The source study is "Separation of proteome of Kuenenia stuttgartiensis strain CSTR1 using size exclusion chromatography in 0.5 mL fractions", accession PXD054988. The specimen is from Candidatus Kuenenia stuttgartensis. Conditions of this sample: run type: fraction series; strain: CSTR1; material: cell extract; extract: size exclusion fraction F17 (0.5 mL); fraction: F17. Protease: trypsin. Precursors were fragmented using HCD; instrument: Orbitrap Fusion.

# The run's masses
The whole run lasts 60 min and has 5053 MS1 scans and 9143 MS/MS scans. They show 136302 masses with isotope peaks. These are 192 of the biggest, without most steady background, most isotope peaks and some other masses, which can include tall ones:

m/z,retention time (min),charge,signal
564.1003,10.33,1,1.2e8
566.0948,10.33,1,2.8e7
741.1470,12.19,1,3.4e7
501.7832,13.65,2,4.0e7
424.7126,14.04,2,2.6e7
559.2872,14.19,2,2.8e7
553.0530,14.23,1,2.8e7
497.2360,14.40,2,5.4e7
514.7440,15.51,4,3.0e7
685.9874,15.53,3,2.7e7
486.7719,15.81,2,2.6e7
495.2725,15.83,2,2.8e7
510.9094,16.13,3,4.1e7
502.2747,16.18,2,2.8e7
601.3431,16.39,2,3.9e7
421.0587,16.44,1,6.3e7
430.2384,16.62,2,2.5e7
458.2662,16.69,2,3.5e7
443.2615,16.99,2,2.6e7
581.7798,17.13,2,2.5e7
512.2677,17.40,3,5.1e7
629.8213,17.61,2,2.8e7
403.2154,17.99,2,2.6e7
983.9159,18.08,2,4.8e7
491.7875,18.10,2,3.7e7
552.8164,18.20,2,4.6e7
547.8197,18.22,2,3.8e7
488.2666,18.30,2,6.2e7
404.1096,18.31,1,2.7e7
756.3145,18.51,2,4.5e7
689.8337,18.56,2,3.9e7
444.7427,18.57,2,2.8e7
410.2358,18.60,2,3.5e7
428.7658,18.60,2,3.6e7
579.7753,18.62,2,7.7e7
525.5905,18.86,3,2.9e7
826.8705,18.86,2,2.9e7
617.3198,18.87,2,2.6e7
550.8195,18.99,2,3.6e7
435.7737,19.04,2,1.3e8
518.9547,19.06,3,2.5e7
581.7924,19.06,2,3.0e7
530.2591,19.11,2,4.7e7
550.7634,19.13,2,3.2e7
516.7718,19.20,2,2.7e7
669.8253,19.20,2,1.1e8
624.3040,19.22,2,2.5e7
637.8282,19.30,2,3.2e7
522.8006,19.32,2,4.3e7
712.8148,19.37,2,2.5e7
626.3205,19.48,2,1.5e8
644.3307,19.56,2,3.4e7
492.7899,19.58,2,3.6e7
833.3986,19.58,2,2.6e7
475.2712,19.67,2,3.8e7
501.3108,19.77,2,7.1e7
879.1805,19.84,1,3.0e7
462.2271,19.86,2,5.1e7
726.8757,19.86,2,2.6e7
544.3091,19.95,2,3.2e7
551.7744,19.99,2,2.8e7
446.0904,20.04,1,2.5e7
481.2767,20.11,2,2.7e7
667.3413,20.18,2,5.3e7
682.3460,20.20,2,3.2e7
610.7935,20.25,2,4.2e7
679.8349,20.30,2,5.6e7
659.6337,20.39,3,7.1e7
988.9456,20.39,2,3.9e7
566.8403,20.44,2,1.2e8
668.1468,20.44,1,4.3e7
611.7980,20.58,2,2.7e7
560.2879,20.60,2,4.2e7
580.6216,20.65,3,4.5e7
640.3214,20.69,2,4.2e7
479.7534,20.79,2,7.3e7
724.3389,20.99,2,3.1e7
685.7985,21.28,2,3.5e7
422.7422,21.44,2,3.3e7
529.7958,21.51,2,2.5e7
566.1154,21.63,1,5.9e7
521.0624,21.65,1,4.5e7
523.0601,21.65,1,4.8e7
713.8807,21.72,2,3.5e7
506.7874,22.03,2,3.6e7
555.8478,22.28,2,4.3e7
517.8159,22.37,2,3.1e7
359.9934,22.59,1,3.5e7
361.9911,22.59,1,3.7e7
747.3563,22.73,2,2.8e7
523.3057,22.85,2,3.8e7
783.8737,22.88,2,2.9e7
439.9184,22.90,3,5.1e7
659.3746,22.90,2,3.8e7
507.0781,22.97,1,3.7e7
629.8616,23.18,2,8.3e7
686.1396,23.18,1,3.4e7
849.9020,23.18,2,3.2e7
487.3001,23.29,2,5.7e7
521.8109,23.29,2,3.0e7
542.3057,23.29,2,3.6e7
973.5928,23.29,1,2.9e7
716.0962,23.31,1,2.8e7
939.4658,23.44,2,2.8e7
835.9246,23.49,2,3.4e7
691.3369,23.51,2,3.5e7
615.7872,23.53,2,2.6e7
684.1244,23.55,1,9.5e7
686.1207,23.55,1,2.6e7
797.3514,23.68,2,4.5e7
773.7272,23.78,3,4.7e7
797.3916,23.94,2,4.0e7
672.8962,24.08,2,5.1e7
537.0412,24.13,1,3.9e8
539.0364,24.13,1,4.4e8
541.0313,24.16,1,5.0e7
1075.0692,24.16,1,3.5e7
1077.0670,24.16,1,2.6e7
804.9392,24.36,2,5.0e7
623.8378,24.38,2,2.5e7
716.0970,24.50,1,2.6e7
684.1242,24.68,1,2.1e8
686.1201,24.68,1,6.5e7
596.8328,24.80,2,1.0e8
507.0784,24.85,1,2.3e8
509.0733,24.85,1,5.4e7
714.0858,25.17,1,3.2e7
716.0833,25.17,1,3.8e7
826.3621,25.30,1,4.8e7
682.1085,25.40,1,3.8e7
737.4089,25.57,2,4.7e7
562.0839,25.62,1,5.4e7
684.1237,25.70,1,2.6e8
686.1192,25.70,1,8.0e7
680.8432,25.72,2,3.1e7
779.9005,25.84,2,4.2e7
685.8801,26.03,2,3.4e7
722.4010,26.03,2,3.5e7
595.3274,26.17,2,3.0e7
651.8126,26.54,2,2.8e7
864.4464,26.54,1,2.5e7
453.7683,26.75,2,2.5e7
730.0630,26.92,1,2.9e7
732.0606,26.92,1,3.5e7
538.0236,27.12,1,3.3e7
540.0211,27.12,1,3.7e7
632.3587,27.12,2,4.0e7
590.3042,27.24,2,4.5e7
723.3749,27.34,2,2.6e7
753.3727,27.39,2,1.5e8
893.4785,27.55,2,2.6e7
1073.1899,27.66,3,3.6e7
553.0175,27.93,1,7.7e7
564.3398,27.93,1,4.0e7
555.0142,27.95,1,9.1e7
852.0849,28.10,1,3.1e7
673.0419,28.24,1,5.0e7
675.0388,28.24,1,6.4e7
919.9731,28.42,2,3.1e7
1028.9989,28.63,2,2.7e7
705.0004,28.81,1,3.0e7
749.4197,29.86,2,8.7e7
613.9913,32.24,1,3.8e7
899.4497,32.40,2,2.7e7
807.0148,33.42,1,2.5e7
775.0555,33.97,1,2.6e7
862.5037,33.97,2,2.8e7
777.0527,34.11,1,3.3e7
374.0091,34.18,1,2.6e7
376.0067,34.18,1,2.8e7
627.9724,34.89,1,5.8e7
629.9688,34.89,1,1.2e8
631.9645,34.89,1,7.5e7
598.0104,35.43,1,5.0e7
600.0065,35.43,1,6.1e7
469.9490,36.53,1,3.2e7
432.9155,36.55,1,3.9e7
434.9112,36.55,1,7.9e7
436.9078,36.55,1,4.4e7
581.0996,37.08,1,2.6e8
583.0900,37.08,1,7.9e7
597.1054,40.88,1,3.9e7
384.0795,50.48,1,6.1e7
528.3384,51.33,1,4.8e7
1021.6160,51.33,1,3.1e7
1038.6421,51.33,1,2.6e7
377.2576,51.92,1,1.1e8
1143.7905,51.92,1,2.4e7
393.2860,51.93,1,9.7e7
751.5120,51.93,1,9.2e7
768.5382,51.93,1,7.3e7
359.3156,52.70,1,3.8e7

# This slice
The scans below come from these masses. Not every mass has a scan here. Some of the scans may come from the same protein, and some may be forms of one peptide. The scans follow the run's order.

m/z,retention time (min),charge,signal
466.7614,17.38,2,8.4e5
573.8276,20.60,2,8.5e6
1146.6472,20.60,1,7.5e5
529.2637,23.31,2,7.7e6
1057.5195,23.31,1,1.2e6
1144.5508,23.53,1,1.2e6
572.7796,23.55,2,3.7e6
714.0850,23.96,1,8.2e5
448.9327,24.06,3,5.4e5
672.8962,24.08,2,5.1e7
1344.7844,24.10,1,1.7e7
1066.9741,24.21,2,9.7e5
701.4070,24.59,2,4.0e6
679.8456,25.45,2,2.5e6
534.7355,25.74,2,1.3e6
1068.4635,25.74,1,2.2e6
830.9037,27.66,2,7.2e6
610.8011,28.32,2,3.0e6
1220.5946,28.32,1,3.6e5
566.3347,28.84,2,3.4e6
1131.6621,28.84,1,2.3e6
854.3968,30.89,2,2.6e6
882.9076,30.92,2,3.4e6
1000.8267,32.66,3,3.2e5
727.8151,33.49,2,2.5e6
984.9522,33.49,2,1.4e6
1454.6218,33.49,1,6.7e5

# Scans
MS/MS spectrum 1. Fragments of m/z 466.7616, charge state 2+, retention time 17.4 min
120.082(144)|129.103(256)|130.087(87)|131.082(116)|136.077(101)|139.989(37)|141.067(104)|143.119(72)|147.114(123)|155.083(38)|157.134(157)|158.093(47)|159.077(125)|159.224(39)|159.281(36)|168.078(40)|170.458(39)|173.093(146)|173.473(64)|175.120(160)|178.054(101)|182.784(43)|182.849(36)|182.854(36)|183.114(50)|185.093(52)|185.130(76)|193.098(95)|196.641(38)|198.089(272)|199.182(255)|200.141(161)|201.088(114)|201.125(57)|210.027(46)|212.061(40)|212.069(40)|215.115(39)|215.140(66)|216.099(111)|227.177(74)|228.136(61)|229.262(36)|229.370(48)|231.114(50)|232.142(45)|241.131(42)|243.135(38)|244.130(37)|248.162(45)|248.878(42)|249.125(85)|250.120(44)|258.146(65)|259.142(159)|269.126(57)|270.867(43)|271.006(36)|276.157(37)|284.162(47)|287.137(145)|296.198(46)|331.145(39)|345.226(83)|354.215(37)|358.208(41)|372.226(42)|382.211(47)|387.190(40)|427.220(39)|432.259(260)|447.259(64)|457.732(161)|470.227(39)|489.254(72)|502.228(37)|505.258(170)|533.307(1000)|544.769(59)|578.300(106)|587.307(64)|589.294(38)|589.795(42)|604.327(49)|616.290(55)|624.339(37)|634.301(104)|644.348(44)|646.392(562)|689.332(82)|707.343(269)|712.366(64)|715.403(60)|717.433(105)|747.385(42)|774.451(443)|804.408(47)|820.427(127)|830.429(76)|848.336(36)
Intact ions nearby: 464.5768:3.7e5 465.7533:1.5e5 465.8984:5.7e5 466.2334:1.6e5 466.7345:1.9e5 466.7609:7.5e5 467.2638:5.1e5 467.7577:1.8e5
Putative peptide: GTGAITSLGR, high
Matched peaks: 533.307 [y5] | 646.392 [y6] | 774.451 [y8] | 198.089 [b3-H2O] | 432.259 [y4] | 175.120 [y1] | 259.142 [a4] | 287.137 [b4] | 159.077 [b2] | 131.082 [a2] | 216.099 [b3] | 717.433 [y7] | 141.067 [b2-H2O] | 345.226 [y3] | 258.146 [internal-SLG] | 269.126 [b4-H2O] | 158.093 [y1-NH3] | 382.211 [b5-H2O] | 232.142 [y2] | 215.115 [y2-NH3]

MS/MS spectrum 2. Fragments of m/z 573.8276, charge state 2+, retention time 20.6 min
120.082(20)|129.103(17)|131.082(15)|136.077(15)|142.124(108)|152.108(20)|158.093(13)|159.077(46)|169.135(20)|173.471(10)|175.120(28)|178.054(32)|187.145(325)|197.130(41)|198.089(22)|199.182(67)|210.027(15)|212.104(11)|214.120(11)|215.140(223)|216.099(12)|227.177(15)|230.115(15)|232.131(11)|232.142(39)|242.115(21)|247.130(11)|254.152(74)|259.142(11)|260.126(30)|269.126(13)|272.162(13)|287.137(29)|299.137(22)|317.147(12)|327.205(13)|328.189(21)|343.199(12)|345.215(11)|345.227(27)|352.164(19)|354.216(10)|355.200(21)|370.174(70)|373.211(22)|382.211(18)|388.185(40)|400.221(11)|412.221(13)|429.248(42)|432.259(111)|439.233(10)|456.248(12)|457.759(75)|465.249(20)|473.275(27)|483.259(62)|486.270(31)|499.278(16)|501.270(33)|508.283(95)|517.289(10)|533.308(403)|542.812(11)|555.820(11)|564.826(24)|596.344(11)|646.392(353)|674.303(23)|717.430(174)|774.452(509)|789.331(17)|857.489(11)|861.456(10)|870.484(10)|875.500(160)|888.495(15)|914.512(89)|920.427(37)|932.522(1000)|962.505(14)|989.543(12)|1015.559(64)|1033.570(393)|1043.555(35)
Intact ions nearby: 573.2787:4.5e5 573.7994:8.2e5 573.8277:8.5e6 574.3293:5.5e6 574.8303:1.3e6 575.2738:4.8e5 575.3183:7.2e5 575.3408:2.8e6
Compared with scan 1, the neutral mass is about 214.13 Da heavier. The peaks in common include scan 1's y1, y2, y3, y4, y5, y6, y7 and y8. Shifted by that mass: that scan's b2 to 373.211 (b4 here), b4 to 501.270 (b6 here).
Putative peptide: ITGTGAITSLGR, high
Matched peaks: 932.522 [y10] | 774.452 [y8] | 533.308 [y5] | 1033.570 [y11] | 646.392 [y6] | 187.145 [a2] | 215.140 [b2] | 717.430 [y7] | 875.500 [y9] | 432.259 [y4] | 508.283 [y11-H2O^2] | 914.512 [y10-H2O] | 457.759 [y10-H2O^2] | 254.152 [b3-H2O] | 1015.559 [y11-H2O] | 483.259 [b6-H2O] | 159.077 [internal-TG] | 429.248 [y9-H2O^2] | 197.130 [b2-H2O] | 232.142 [y2] | 501.270 [b6] | 260.126 [internal-TGT] | 287.137 [internal-GTGA] | 175.120 [y1] | 473.275 [a6] | 345.227 [y3] | 564.826 [precursor-H2O^2] | 198.089 [internal-GTG-H2O] | 373.211 [b4] | 355.200 [b4-H2O] | 242.115 [internal-TGT-H2O] | 230.115 [internal-TGA] | 131.082 [internal-TG-CO] | 158.093 [y1-NH3] | 412.221 [b5-H2O] | 272.162 [b3] | 343.199 [internal-TGAI] | 317.147 [internal-TGTG] | 216.099 [internal-GTG] | 596.344 [b7-H2O] | 212.104 [internal-TGA-H2O] | 857.489 [y9-H2O] | 345.215 [a4] | 517.289 [y11^2]

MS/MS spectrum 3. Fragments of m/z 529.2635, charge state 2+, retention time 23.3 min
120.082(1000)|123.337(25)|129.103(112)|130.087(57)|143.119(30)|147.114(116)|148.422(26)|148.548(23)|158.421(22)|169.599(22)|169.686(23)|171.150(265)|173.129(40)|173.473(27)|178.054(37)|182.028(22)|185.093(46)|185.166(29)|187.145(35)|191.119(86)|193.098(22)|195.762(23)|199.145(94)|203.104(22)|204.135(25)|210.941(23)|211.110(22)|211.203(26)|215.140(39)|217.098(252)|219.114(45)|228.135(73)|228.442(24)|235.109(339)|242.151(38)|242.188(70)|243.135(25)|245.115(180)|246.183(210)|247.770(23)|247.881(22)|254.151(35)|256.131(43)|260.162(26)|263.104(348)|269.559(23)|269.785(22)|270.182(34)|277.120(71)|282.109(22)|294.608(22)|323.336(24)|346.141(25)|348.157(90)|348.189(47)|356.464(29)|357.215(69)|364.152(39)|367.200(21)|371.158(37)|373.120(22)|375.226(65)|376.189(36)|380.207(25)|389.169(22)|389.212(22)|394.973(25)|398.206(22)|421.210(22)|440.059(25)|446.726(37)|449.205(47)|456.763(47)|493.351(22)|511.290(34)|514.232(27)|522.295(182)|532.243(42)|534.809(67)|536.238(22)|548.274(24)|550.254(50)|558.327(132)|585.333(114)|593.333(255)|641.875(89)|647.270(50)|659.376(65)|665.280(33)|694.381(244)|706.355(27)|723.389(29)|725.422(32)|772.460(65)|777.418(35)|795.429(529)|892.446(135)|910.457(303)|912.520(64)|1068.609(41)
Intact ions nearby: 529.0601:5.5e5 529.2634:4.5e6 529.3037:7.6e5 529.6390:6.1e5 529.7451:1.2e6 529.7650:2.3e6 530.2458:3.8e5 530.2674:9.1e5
Putative peptide: FDTTAFEVK, high
Matched peaks: 120.082 [immonium F] | 795.429 [y7] | 263.104 [b2] | 235.109 [a2] | 910.457 [y8] | 593.333 [y5] | 694.381 [y6] | 246.183 [y2] | 522.295 [y4] | 892.446 [y8-H2O] | 147.114 [y1] | 129.103 [y1-H2O] | 348.157 [internal-AFE] | 191.119 [internal-AF-CO] | 277.120 [internal-FE] | 357.215 [y3-H2O] | 375.226 [y3] | 130.087 [y1-NH3] | 449.205 [internal-TAFE] | 185.093 [internal-TT-H2O] | 219.114 [internal-AF] | 364.152 [b3] | 446.726 [y8-H2O^2] | 376.189 [internal-FEV] | 777.418 [y7-H2O] | 346.141 [b3-H2O] | 389.169 [internal-DTTA] | 203.104 [internal-TT] | 536.238 [b5] | 389.212 [y7-H2O^2] | 421.210 [internal-TTAF]

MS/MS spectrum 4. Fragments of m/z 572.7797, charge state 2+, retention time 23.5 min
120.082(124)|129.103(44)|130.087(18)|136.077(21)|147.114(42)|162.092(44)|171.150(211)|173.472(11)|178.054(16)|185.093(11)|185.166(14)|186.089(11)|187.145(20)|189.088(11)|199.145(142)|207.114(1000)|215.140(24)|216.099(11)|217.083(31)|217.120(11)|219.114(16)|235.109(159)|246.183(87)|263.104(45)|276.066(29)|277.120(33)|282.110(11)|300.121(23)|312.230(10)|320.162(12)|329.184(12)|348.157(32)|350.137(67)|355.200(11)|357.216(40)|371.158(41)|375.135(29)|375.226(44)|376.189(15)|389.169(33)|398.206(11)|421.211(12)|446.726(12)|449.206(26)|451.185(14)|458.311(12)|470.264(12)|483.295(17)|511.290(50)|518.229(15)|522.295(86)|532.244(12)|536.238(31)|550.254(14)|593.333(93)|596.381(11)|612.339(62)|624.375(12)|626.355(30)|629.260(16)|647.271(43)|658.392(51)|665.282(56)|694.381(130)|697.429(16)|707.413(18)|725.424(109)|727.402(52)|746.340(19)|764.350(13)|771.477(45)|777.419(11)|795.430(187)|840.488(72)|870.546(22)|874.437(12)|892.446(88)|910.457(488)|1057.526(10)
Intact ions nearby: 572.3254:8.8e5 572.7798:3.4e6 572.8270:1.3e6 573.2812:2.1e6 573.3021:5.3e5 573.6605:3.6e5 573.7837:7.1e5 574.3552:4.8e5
Compared with scan 3, this peptide measures about 87.03 Da heavier. Recurring here: scan 3's y1, y2, y3, y4, y5, y6, y7 and y8. Shifted by that mass: that scan's b2 to 350.137 (b3 here), b3 to 451.185 (b4 here).
Putative peptide: SFDTTAFEVK, high
Matched peaks: 207.114 [a2] | 910.457 [y8] | 795.430 [y7] | 235.109 [b2] | 694.381 [y6] | 120.082 [immonium F] | 593.333 [y5] | 892.446 [y8-H2O] | 246.183 [y2] | 522.295 [y4] | 350.137 [b3] | 263.104 [internal-FD] | 375.226 [y3] | 129.103 [y1-H2O] | 147.114 [y1] | 357.216 [y3-H2O] | 389.169 [internal-DTTA] | 277.120 [internal-FE] | 348.157 [internal-AFE] | 217.083 [internal-DT] | 449.206 [internal-TAFE] | 130.087 [y1-NH3] | 219.114 [internal-AF] | 376.189 [internal-FEV] | 451.185 [b4] | 320.162 [internal-TAF] | 446.726 [y8-H2O^2] | 421.211 [internal-TTAF] | 189.088 [internal-DT-CO] | 777.419 [y7-H2O] | 1057.526 [y9]

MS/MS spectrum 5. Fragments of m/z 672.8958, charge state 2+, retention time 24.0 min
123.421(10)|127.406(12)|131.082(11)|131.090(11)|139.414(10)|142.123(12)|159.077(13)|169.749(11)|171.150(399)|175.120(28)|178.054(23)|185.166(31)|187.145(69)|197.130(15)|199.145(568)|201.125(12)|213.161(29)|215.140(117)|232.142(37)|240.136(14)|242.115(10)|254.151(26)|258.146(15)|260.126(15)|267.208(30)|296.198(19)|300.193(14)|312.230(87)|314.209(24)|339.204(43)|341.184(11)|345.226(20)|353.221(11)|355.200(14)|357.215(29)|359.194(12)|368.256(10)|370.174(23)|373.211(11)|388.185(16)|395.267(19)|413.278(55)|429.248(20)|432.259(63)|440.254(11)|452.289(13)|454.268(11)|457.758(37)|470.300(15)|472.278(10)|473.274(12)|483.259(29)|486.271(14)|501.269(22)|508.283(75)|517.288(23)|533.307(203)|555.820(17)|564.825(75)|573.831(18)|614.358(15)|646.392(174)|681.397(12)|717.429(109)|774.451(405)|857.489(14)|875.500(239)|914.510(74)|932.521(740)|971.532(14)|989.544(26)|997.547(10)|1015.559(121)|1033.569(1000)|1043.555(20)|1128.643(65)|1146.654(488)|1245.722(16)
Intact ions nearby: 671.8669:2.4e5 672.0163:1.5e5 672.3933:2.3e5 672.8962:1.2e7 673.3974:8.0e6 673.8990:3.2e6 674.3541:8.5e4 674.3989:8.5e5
Relative to scan 2, this peptide measures about 198.14 Da heavier. Recurring here: scan 2's y5, y6, y7, y8, y9, y10, y11 and y11^2. Shifted by that mass: scan 2's b2 to 413.278 (b4 here), b3 to 470.300 (b5 here).
Putative peptide: VVITGTGAITSLGR, high
Matched peaks: 1033.569 [y11] | 932.521 [y10] | 199.145 [b2] | 1146.654 [y12] | 774.451 [y8] | 171.150 [a2] | 875.500 [y9] | 533.307 [y5] | 646.392 [y6] | 1015.559 [y11-H2O] | 215.140 [internal-IT] | 717.429 [y7] | 312.230 [b3] | 508.283 [y11-H2O^2] | 564.825 [y12-H2O^2] | 914.510 [y10-H2O] | 187.145 [internal-IT-CO] | 1128.643 [y12-H2O] | 432.259 [y4] | 413.278 [b4] | 457.758 [y10-H2O^2] | 232.142 [y2] | 185.166 [internal-VI-CO] | 213.161 [internal-VI] | 175.120 [y1] | 314.209 [internal-VIT] | 517.288 [y11^2] | 345.226 [y3] | 429.248 [y9-H2O^2] | 296.198 [internal-VIT-H2O] | 395.267 [b4-H2O] | 573.831 [y12^2] | 1245.722 [y13] | 614.358 [y13-H2O^2] | 197.130 [internal-IT-H2O] | 470.300 [b5] | 260.126 [internal-TGT] | 258.146 [internal-SLG] | 240.136 [internal-SLG-H2O] | 857.489 [y9-H2O] | 159.077 [internal-TG] | 452.289 [b5-H2O] | 681.397 [b8-H2O] | 359.194 [internal-TSLG] | 201.125 [internal-SL] | 131.082 [internal-TG-CO] | 373.211 [internal-ITGT] | 242.115 [internal-TGT-H2O]

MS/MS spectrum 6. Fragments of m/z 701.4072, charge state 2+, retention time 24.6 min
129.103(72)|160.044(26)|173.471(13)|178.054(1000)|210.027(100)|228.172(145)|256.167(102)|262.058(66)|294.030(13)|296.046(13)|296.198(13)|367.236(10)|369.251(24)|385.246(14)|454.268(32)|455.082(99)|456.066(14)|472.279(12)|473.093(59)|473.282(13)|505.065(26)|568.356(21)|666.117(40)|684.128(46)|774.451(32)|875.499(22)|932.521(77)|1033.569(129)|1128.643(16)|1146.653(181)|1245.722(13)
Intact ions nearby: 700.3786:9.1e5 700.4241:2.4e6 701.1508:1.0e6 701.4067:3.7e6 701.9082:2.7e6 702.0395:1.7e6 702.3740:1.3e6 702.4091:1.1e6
Putative peptide: (cam)-VVITGTGAITSLGR, very low
Matched peaks: 1146.653 [y12] | 228.172 [a2] | 1033.569 [y11] | 256.167 [b2] | 932.521 [y10] | 129.103 [a1] | 774.451 [y8] | 369.251 [b3] | 875.499 [y9] | 1128.643 [y12-H2O] | 1245.722 [y13]

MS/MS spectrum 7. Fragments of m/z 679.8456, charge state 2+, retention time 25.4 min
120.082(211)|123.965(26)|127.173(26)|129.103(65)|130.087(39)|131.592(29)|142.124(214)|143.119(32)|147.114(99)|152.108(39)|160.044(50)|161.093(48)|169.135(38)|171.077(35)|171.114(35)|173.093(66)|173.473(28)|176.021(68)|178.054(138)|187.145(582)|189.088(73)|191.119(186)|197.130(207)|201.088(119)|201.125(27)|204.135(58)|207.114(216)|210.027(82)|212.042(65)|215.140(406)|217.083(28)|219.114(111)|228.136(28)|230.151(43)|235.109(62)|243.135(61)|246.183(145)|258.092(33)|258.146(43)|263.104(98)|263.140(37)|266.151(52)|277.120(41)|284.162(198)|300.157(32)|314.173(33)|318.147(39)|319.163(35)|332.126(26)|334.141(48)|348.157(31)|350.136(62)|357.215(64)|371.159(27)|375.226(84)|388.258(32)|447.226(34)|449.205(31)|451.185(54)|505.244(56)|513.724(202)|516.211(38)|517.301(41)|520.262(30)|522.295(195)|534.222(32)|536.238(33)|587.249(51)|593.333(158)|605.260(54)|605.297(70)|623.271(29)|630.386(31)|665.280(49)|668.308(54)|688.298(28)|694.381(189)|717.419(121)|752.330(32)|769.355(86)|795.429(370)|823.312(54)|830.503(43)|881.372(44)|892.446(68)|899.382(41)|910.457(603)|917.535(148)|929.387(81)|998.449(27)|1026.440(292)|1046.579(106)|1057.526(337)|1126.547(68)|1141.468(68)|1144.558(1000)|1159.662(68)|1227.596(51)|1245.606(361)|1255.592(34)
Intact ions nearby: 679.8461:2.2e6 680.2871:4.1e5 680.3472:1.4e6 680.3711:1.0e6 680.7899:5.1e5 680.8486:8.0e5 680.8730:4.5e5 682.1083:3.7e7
Compared with scan 4, the neutral mass is about 214.13 Da heavier. Recurring here: that scan's y2, y3, y4, y5, y6, y7, y8 and y9.
Putative peptide: ITSFDTTAFEVK, high
Matched peaks: 1144.558 [y10] | 910.457 [y8] | 187.145 [a2] | 215.140 [b2] | 795.429 [y7] | 1245.606 [y11] | 1057.526 [y9] | 207.114 [internal-SF-CO] | 120.082 [immonium F] | 197.130 [b2-H2O] | 284.162 [b3-H2O] | 522.295 [y4] | 694.381 [y6] | 191.119 [internal-AF-CO] | 593.333 [y5] | 246.183 [y2] | 219.114 [internal-AF] | 147.114 [y1] | 263.104 [internal-FD] | 375.226 [y3] | 189.088 [internal-TS] | 1126.547 [y10-H2O] | 892.446 [y8-H2O] | 173.093 [internal-TA] | 129.103 [y1-H2O] | 357.215 [y3-H2O] | 350.136 [internal-SFD] | 235.109 [internal-SF] | 451.185 [internal-TSFD] | 1227.596 [y11-H2O] | 161.093 [internal-TS-CO] | 277.120 [internal-FE] | 130.087 [y1-NH3] | 171.077 [internal-TS-H2O] | 447.226 [internal-AFEV] | 348.157 [internal-AFE] | 449.205 [internal-TAFE] | 520.262 [y9-H2O^2] | 217.083 [internal-DT] | 332.126 [internal-SFD-H2O]

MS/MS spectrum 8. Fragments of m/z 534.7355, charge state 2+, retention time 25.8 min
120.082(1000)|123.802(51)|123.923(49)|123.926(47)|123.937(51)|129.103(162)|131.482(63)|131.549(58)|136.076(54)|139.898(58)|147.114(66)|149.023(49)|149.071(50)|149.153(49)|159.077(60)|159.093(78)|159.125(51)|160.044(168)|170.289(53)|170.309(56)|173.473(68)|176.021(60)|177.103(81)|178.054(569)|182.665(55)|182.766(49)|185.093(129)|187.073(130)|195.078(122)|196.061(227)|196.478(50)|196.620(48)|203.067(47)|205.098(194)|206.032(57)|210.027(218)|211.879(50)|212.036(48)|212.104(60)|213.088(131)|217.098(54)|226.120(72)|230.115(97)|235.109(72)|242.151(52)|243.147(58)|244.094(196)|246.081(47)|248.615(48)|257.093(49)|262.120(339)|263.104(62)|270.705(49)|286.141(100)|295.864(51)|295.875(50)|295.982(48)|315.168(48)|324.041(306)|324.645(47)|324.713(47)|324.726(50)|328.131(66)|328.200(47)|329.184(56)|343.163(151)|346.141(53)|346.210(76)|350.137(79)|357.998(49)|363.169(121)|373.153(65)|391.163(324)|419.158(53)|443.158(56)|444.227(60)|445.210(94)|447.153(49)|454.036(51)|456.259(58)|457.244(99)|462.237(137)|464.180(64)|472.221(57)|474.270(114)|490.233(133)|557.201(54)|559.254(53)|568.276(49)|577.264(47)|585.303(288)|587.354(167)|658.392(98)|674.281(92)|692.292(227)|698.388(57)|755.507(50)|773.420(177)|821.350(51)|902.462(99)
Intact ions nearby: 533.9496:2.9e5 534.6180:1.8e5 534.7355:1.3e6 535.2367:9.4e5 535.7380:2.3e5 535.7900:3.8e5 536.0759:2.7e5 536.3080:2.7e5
Putative peptide: FGGEVSDFNP, high
Matched peaks: 120.082 [immonium F] | 262.120 [b3] | 391.163 [b4] | 692.292 [b7] | 244.094 [internal-GGE] | 205.098 [b2] | 343.163 [internal-GGEV] | 462.237 [a5] | 490.233 [b5] | 213.088 [y2-NH3] | 363.169 [a4] | 286.141 [internal-GEV] | 230.115 [y2] | 674.281 [b7-H2O] | 177.103 [a2] | 350.137 [internal-SDF] | 373.153 [b4-H2O] | 464.180 [internal-SDFN] | 212.104 [y2-H2O] | 472.221 [b5-H2O] | 559.254 [b6-H2O] | 821.350 [b8-H2O] | 577.264 [b6]

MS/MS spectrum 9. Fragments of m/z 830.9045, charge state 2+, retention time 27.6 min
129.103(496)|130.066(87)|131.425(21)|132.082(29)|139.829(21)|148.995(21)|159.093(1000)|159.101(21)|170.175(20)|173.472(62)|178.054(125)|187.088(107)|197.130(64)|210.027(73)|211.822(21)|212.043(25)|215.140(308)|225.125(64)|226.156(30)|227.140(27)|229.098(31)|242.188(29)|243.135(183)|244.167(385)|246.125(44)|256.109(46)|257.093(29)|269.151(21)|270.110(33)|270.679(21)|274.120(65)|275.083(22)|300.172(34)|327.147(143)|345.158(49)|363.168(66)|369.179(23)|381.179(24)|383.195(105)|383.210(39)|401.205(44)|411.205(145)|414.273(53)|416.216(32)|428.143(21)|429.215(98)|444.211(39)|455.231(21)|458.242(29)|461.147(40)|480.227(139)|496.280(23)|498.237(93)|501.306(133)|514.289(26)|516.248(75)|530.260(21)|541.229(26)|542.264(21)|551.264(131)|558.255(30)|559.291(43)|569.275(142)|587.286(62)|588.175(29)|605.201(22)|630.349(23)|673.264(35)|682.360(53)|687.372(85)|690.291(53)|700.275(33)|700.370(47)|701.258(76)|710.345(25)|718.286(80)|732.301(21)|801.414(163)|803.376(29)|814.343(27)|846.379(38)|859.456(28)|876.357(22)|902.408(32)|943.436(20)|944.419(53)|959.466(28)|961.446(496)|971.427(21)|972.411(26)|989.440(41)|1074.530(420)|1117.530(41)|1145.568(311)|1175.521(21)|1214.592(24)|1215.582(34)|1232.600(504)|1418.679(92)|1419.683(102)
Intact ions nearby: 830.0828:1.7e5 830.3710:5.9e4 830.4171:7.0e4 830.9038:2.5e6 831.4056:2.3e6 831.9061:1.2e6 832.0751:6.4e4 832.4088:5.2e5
Putative peptide: ELWSALC(cam)NGESGIKP, high
Matched peaks: 159.093 [immonium W] | 1232.600 [y12] | 961.446 [y9] | 1074.530 [y10] | 244.167 [y2] | 1145.568 [y11] | 215.140 [a2] | 243.135 [b2] | 801.414 [y8] | 411.205 [b3-H2O] | 327.147 [internal-WSA-H2O] | 569.275 [b5-H2O] | 501.306 [y5] | 1419.683 [y13 13C] | 429.215 [b3] | 498.237 [b4-H2O] | 1418.679 [y13] | 687.372 [y7] | 516.248 [b4] | 274.120 [internal-WS] | 225.125 [b2-H2O] | 587.286 [b5] | 414.273 [y4] | 944.419 [y9-NH3] | 682.360 [b6-H2O] | 345.158 [internal-WSA] | 700.370 [b6] | 256.109 [internal-WS-H2O] | 246.125 [internal-WS-CO] | 559.291 [a5] | 461.147 [internal-C(cam)NGE] | 1215.582 [y12-NH3] | 300.172 [internal-LW] | 226.156 [y2-H2O] | 242.188 [internal-IK] | 458.242 [internal-LWSA] | 227.140 [y2-NH3] | 1214.592 [y12-H2O] | 630.349 [y6] | 275.083 [internal-C(cam)N] | 943.436 [y9-H2O]

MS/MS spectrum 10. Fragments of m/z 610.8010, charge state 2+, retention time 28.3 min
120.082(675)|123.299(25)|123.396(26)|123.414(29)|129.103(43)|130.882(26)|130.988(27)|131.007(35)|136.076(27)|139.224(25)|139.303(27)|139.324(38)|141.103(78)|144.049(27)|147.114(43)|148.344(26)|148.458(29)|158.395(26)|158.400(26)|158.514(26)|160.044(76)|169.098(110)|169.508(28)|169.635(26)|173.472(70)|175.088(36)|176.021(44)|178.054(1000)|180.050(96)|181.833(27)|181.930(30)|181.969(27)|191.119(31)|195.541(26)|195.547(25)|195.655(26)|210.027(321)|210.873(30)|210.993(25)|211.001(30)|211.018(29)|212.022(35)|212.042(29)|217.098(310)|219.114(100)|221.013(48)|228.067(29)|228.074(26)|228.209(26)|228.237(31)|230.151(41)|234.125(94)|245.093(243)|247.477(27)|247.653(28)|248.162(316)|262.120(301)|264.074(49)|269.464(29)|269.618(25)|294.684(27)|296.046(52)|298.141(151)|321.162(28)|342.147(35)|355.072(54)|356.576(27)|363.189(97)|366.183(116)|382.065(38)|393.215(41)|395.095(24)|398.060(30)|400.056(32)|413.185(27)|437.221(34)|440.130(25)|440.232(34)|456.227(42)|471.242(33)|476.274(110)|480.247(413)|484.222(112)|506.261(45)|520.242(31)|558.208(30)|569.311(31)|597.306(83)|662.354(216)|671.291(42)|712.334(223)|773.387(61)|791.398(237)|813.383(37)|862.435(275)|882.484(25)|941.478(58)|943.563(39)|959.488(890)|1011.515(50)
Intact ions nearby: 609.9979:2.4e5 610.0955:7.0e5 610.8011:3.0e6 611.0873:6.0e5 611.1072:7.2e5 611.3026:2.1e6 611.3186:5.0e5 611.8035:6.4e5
Putative peptide: FNPAEWLDTK, high
Matched peaks: 959.488 [y8] | 120.082 [immonium F] | 480.247 [y8^2] | 248.162 [y2] | 262.120 [b2] | 862.435 [y7] | 245.093 [b2-NH3] | 791.398 [y6] | 712.334 [internal-PAEWLD] | 662.354 [y5] | 298.141 [internal-PAE] | 484.222 [internal-PAEW] | 169.098 [internal-PA] | 476.274 [y4] | 363.189 [y3] | 234.125 [a2] | 597.306 [internal-PAEWL] | 141.103 [internal-PA-CO] | 773.387 [y6-H2O] | 941.478 [y8-H2O] | 147.114 [y1] | 129.103 [y1-H2O] | 230.151 [y2-H2O] | 342.147 [b3-NH3] | 471.242 [y8-H2O^2] | 413.185 [b4-NH3]

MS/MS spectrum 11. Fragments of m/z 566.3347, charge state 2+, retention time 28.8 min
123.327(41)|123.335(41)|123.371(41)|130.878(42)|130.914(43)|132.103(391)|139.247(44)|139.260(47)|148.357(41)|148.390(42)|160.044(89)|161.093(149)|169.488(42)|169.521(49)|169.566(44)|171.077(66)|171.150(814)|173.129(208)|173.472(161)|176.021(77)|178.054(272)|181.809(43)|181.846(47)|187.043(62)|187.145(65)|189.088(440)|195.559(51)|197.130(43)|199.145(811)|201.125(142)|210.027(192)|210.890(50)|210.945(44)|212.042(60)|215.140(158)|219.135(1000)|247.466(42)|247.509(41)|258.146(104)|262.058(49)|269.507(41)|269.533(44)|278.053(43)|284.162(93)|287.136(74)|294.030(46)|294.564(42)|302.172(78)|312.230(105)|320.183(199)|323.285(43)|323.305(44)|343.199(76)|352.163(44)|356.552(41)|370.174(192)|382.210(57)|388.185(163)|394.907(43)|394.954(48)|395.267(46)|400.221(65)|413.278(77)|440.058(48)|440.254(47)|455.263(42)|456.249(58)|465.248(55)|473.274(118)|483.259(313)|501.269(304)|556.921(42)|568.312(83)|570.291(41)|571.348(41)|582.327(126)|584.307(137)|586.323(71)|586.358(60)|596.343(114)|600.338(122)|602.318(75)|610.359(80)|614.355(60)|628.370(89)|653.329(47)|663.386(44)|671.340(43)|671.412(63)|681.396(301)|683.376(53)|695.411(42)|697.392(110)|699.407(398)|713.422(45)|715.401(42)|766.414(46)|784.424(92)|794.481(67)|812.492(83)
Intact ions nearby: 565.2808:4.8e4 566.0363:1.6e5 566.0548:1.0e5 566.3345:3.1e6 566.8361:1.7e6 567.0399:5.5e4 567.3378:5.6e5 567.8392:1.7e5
Relative to scan 5, the neutral mass is about 213.12 Da lighter. The peaks in common include scan 5's b2, b3 and b4. Moved by the same mass: that scan's y3 to 132.103 (y1 here), y4 to 219.135 (y2 here), y5 to 320.183 (y3 here).
Putative peptide: VVITGTGAITSL, high
Matched peaks: 219.135 [y2] | 171.150 [a2] | 199.145 [b2] | 189.088 [internal-TS] | 699.407 [b8] | 132.103 [y1] | 681.396 [b8-H2O] | 320.183 [y3] | 215.140 [internal-IT] | 161.093 [internal-TS-CO] | 201.125 [y2-H2O] | 312.230 [b3] | 628.370 [b7] | 812.492 [b9] | 610.359 [b7-H2O] | 302.172 [y3-H2O] | 413.278 [b4] | 343.199 [internal-TGAI] | 287.136 [internal-GTGA] | 794.481 [b9-H2O] | 171.077 [internal-TS-H2O] | 187.145 [internal-IT-CO] | 671.412 [a8] | 395.267 [b4-H2O] | 197.130 [internal-IT-H2O] | 571.348 [b6]

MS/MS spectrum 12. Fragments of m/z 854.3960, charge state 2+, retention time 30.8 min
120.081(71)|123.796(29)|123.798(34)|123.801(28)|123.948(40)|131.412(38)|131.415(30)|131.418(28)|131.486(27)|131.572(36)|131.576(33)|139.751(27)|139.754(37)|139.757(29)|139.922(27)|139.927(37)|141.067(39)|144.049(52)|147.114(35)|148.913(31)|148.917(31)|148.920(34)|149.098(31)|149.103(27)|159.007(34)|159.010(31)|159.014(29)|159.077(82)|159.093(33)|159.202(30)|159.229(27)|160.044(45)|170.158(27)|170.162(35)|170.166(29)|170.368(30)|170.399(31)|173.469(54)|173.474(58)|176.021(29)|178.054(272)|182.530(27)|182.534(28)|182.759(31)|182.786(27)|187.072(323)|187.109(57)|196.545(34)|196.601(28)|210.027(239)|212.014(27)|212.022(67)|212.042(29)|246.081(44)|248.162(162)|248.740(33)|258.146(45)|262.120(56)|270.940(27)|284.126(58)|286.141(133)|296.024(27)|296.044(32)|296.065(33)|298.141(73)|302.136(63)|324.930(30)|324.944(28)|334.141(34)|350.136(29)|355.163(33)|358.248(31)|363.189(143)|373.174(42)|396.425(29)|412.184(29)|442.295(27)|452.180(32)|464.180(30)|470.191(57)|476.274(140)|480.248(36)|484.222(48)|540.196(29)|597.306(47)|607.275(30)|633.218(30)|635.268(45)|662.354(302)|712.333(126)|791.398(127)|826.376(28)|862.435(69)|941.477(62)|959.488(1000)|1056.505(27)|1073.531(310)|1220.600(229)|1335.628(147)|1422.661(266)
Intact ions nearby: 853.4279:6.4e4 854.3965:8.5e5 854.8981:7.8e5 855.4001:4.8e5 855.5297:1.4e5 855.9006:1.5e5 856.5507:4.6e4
Compared with scan 10, the neutral mass is about 487.19 Da heavier. The peaks in common include that scan's y2, y3, y4, y5, y6, y7, y8 and y8^2.
Putative peptide: GEVSDFNPAEWLDTK, high
Matched peaks: 959.488 [y8] | 187.072 [b2] | 1073.531 [y9] | 662.354 [y5] | 1422.661 [y12] | 1220.600 [y10] | 248.162 [y2] | 1335.628 [y11] | 363.189 [y3] | 476.274 [y4] | 286.141 [b3] | 791.398 [y6] | 712.333 [internal-PAEWLD] | 159.077 [a2] | 298.141 [internal-PAE] | 120.081 [immonium F] | 862.435 [y7] | 302.136 [internal-VSD] | 941.477 [y8-H2O] | 284.126 [internal-VSD-H2O] | 470.191 [b5-H2O] | 187.109 [internal-VS] | 262.120 [internal-FN] | 484.222 [internal-PAEW] | 597.306 [internal-PAEWL] | 258.146 [a3] | 635.268 [b6] | 373.174 [b4] | 480.248 [y8^2] | 147.114 [y1] | 159.093 [immonium W] | 355.163 [b4-H2O] | 464.180 [internal-SDFN] | 607.275 [a6] | 412.184 [internal-NPAE] | 350.136 [internal-SDF] | 1056.505 [y9-NH3]

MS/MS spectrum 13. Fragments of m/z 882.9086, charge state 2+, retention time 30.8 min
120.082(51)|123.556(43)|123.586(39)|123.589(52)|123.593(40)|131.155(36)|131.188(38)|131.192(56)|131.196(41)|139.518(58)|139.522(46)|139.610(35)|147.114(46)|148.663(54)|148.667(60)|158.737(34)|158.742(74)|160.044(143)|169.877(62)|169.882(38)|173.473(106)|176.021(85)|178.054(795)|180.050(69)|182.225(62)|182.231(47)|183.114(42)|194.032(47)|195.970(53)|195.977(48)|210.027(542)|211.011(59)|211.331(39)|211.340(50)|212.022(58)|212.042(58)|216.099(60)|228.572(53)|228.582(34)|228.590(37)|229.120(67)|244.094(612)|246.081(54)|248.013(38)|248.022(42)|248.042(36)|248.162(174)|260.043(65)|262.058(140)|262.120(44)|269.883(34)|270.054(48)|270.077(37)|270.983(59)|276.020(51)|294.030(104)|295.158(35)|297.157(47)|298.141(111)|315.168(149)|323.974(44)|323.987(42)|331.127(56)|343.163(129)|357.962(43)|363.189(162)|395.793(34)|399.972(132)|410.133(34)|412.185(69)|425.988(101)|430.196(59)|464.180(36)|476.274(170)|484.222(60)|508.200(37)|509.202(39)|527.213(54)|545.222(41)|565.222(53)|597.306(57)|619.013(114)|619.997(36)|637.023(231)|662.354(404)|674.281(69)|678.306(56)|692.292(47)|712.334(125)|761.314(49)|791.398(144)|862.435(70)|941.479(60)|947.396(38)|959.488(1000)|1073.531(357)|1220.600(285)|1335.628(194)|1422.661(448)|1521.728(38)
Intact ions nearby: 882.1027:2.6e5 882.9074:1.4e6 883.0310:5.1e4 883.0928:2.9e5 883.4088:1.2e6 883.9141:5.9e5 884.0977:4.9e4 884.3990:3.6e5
Relative to scan 12, this peptide measures about 57.03 Da heavier. The two peak together, so the shorter may have broken off the longer in the ion source. Recurring here: scan 12's y5, y6, y7, y8, y9, y10, y11 and y12. Moved by the same mass: that scan's b2 to 244.094 (b3 here), b3 to 343.163 (b4 here), b4 to 430.196 (b5 here), b6 to 692.292 (b7 here).
Putative peptide: GGEVSDFNPAEWLDTK, high
Matched peaks: 959.488 [y8] | 244.094 [b3] | 1422.661 [y12] | 662.354 [y5] | 1073.531 [y9] | 1220.600 [y10] | 1335.628 [y11] | 248.162 [y2] | 476.274 [y4] | 363.189 [y3] | 315.168 [a4] | 791.398 [y6] | 343.163 [b4] | 712.334 [internal-PAEWLD] | 298.141 [internal-PAE] | 862.435 [y7] | 412.185 [b5-H2O] | 674.281 [b7-H2O] | 229.120 [internal-EV] | 941.479 [y8-H2O] | 216.099 [a3] | 484.222 [internal-PAEW] | 430.196 [b5] | 597.306 [internal-PAEWL] | 527.213 [b6-H2O] | 120.082 [immonium F] | 692.292 [b7] | 147.114 [y1] | 262.120 [internal-FN] | 545.222 [b6] | 1521.728 [y13] | 464.180 [internal-SDFN]

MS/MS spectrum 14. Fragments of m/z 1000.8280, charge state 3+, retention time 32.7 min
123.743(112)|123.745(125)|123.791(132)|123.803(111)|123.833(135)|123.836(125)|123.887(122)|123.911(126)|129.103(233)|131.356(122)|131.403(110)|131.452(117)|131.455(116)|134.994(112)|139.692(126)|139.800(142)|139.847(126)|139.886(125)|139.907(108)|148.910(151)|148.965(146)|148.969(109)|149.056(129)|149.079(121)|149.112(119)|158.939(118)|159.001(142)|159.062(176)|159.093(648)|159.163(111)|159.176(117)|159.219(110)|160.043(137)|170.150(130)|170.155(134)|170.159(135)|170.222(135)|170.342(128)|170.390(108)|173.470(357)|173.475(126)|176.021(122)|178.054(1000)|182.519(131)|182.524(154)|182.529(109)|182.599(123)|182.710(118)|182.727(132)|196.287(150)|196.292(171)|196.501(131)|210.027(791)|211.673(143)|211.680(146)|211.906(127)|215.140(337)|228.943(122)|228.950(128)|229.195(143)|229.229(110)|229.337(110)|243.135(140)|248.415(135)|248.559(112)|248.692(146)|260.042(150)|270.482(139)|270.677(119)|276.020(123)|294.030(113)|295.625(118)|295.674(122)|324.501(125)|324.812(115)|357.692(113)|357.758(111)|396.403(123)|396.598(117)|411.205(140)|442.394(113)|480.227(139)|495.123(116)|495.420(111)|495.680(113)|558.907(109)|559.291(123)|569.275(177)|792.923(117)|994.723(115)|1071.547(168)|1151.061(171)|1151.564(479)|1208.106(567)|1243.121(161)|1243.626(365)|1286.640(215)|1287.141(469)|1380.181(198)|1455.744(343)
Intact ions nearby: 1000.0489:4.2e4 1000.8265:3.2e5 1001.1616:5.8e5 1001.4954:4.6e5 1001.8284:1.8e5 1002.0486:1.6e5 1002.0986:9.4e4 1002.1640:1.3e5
Putative peptide: ELWSALC(cam)NGESGIKPITSFDTTAFEVK, low
Matched peaks: 159.093 [immonium W] | 1287.141 [y24^2 13C] | 1243.626 [y23^2 13C] | 1455.744 [y13] | 215.140 [a2] | 129.103 [y1-H2O] | 1286.640 [y24^2] | 569.275 [b5-H2O] | 1151.061 [y21^2] | 1243.121 [y23^2] | 243.135 [b2] | 411.205 [b3-H2O]

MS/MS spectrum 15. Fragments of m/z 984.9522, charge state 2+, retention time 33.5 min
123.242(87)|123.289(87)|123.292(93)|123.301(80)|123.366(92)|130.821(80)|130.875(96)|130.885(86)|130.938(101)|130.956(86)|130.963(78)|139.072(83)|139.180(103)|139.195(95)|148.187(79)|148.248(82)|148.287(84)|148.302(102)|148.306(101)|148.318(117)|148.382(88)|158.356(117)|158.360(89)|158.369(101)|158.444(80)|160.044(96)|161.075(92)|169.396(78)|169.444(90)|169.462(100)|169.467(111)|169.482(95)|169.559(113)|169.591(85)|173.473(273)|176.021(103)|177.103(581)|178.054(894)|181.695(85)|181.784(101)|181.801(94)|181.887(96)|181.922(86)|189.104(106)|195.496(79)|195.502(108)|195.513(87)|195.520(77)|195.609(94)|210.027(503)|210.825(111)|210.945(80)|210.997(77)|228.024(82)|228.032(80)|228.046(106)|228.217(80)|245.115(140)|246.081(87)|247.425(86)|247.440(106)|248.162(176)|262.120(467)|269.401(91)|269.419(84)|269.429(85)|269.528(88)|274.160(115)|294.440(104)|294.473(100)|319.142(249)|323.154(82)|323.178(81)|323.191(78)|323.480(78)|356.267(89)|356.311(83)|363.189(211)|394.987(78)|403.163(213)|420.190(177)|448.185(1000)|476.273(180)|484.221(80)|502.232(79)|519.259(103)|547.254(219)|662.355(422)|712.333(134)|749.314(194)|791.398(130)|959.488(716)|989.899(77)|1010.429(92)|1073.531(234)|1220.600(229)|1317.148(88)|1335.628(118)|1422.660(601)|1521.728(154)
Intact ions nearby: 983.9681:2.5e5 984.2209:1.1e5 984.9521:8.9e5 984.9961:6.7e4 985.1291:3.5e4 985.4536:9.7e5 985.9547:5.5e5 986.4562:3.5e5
Against scan 13, this peptide measures about 204.09 Da heavier. The peaks in common include that scan's y5, y6, y8, y9, y10, y11, y12 and y13. Shifted by that mass: scan 13's b3 to 448.185 (b4 here), b4 to 547.254 (b5 here), b6 to 749.314 (b7 here).
Putative peptide: (cam)-FGGEVSDFNPAEWLDTK, medium
Matched peaks: 448.185 [b4] | 959.488 [y8] | 1422.660 [y12] | 177.103 [a1] | 262.120 [b2] | 662.355 [y5] | 319.142 [b3] | 1073.531 [y9] | 1220.600 [y10] | 547.254 [b5] | 363.189 [y3] | 749.314 [b7] | 476.273 [y4] | 420.190 [a4] | 248.162 [y2] | 1521.728 [y13] | 712.333 [internal-PAEWLD] | 791.398 [y6] | 1335.628 [y11] | 519.259 [a5] | 1010.429 [b9] | 484.221 [internal-PAEW]

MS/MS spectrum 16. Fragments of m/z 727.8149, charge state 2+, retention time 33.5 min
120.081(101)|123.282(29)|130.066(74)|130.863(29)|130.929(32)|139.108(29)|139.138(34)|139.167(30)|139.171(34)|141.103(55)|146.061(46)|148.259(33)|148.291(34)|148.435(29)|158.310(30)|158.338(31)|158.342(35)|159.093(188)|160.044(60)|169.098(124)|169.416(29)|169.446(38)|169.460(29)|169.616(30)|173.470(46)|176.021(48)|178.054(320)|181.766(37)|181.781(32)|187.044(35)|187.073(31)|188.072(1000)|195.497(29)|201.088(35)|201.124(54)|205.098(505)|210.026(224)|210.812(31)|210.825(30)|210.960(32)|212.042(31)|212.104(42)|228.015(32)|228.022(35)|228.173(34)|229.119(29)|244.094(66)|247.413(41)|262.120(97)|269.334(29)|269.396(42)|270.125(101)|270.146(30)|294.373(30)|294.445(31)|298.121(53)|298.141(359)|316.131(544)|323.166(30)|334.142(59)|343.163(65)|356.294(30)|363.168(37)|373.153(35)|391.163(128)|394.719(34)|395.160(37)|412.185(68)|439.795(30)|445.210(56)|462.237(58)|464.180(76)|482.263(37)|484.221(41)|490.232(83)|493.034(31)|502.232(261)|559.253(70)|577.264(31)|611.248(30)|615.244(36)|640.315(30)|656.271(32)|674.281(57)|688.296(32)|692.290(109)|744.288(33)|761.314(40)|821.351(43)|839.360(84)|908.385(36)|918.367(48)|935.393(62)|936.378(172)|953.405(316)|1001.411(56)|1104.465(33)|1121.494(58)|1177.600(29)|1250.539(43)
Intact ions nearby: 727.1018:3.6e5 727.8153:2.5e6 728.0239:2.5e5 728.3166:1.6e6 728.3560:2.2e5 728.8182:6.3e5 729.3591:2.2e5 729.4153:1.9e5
Compared with scan 8, this peptide measures about 386.16 Da heavier. The peaks in common include that scan's b2, b3, b4, b5, b6 and b7.
Putative peptide: FGGEVSDFNPAEW, high
Matched peaks: 316.131 [y2-H2O] | 205.098 [b2] | 298.141 [internal-PAE] | 953.405 [b9] | 502.232 [y4] | 159.093 [immonium W] | 936.378 [b9-NH3] | 391.163 [b4] | 692.290 [b7] | 120.081 [immonium F] | 262.120 [b3] | 839.360 [b8] | 490.232 [b5] | 464.180 [internal-SDFN] | 559.253 [b6-H2O] | 412.185 [internal-NPAE] | 244.094 [internal-GGE] | 343.163 [internal-GGEV] | 935.393 [b9-H2O] | 334.142 [y2] | 462.237 [a5] | 1121.494 [b11] | 674.281 [b7-H2O] | 1250.539 [b12] | 821.351 [b8-H2O] | 484.221 [y4-H2O] | 363.168 [a4] | 373.153 [b4-H2O] | 1104.465 [b11-NH3] | 577.264 [b6]

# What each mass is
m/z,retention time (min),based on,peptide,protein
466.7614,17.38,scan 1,GTGAITSLGR,fabF
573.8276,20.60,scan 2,ITGTGAITSLGR,fabF
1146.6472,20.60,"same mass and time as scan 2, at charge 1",ITGTGAITSLGR,fabF
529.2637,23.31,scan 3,FDTTAFEVK,fabF
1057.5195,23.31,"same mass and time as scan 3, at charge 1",FDTTAFEVK,fabF
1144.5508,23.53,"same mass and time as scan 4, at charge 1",SFDTTAFEVK,fabF
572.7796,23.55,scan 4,SFDTTAFEVK,fabF
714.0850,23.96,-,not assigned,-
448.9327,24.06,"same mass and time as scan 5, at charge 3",VVITGTGAITSLGR,fabF
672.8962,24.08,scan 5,VVITGTGAITSLGR,fabF
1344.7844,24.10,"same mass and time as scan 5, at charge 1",VVITGTGAITSLGR,fabF
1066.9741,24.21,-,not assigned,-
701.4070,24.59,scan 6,(cam)-VVITGTGAITSLGR (only a guess),"fabF, if the peptide is right"
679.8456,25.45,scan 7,ITSFDTTAFEVK,fabF
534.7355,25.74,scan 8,FGGEVSDFNP,fabF
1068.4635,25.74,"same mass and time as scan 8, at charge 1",FGGEVSDFNP,fabF
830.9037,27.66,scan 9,ELWSALC(cam)NGESGIKP,fabF
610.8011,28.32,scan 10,FNPAEWLDTK,fabF
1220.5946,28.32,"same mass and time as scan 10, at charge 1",FNPAEWLDTK,fabF
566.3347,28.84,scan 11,VVITGTGAITSL,fabF
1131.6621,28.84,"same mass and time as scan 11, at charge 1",VVITGTGAITSL,fabF
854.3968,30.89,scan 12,GEVSDFNPAEWLDTK,fabF
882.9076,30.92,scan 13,GGEVSDFNPAEWLDTK,fabF
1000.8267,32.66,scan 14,ELWSALC(cam)NGESGIKPITSFDTTAFEVK (uncertain),"fabF, if the peptide is right"
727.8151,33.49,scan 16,FGGEVSDFNPAEW,fabF
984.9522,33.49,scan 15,(cam)-FGGEVSDFNPAEWLDTK (uncertain),"fabF, if the peptide is right"
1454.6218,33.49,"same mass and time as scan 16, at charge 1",FGGEVSDFNPAEW,fabF

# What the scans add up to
- Scans 1, 2, 3, 4, 5, 7, 8, 9, 10, 11, 12, 13 and 16: 13 peptides of 3-oxoacyl-[acyl-carrier-protein] synthase 2 (fabF, Q1PYH6, Kuenenia stuttgartiensis). These scans cover residues 7-20 and 24-67 of its 414 residues. Scans 6, 14 and 15 may belong here too.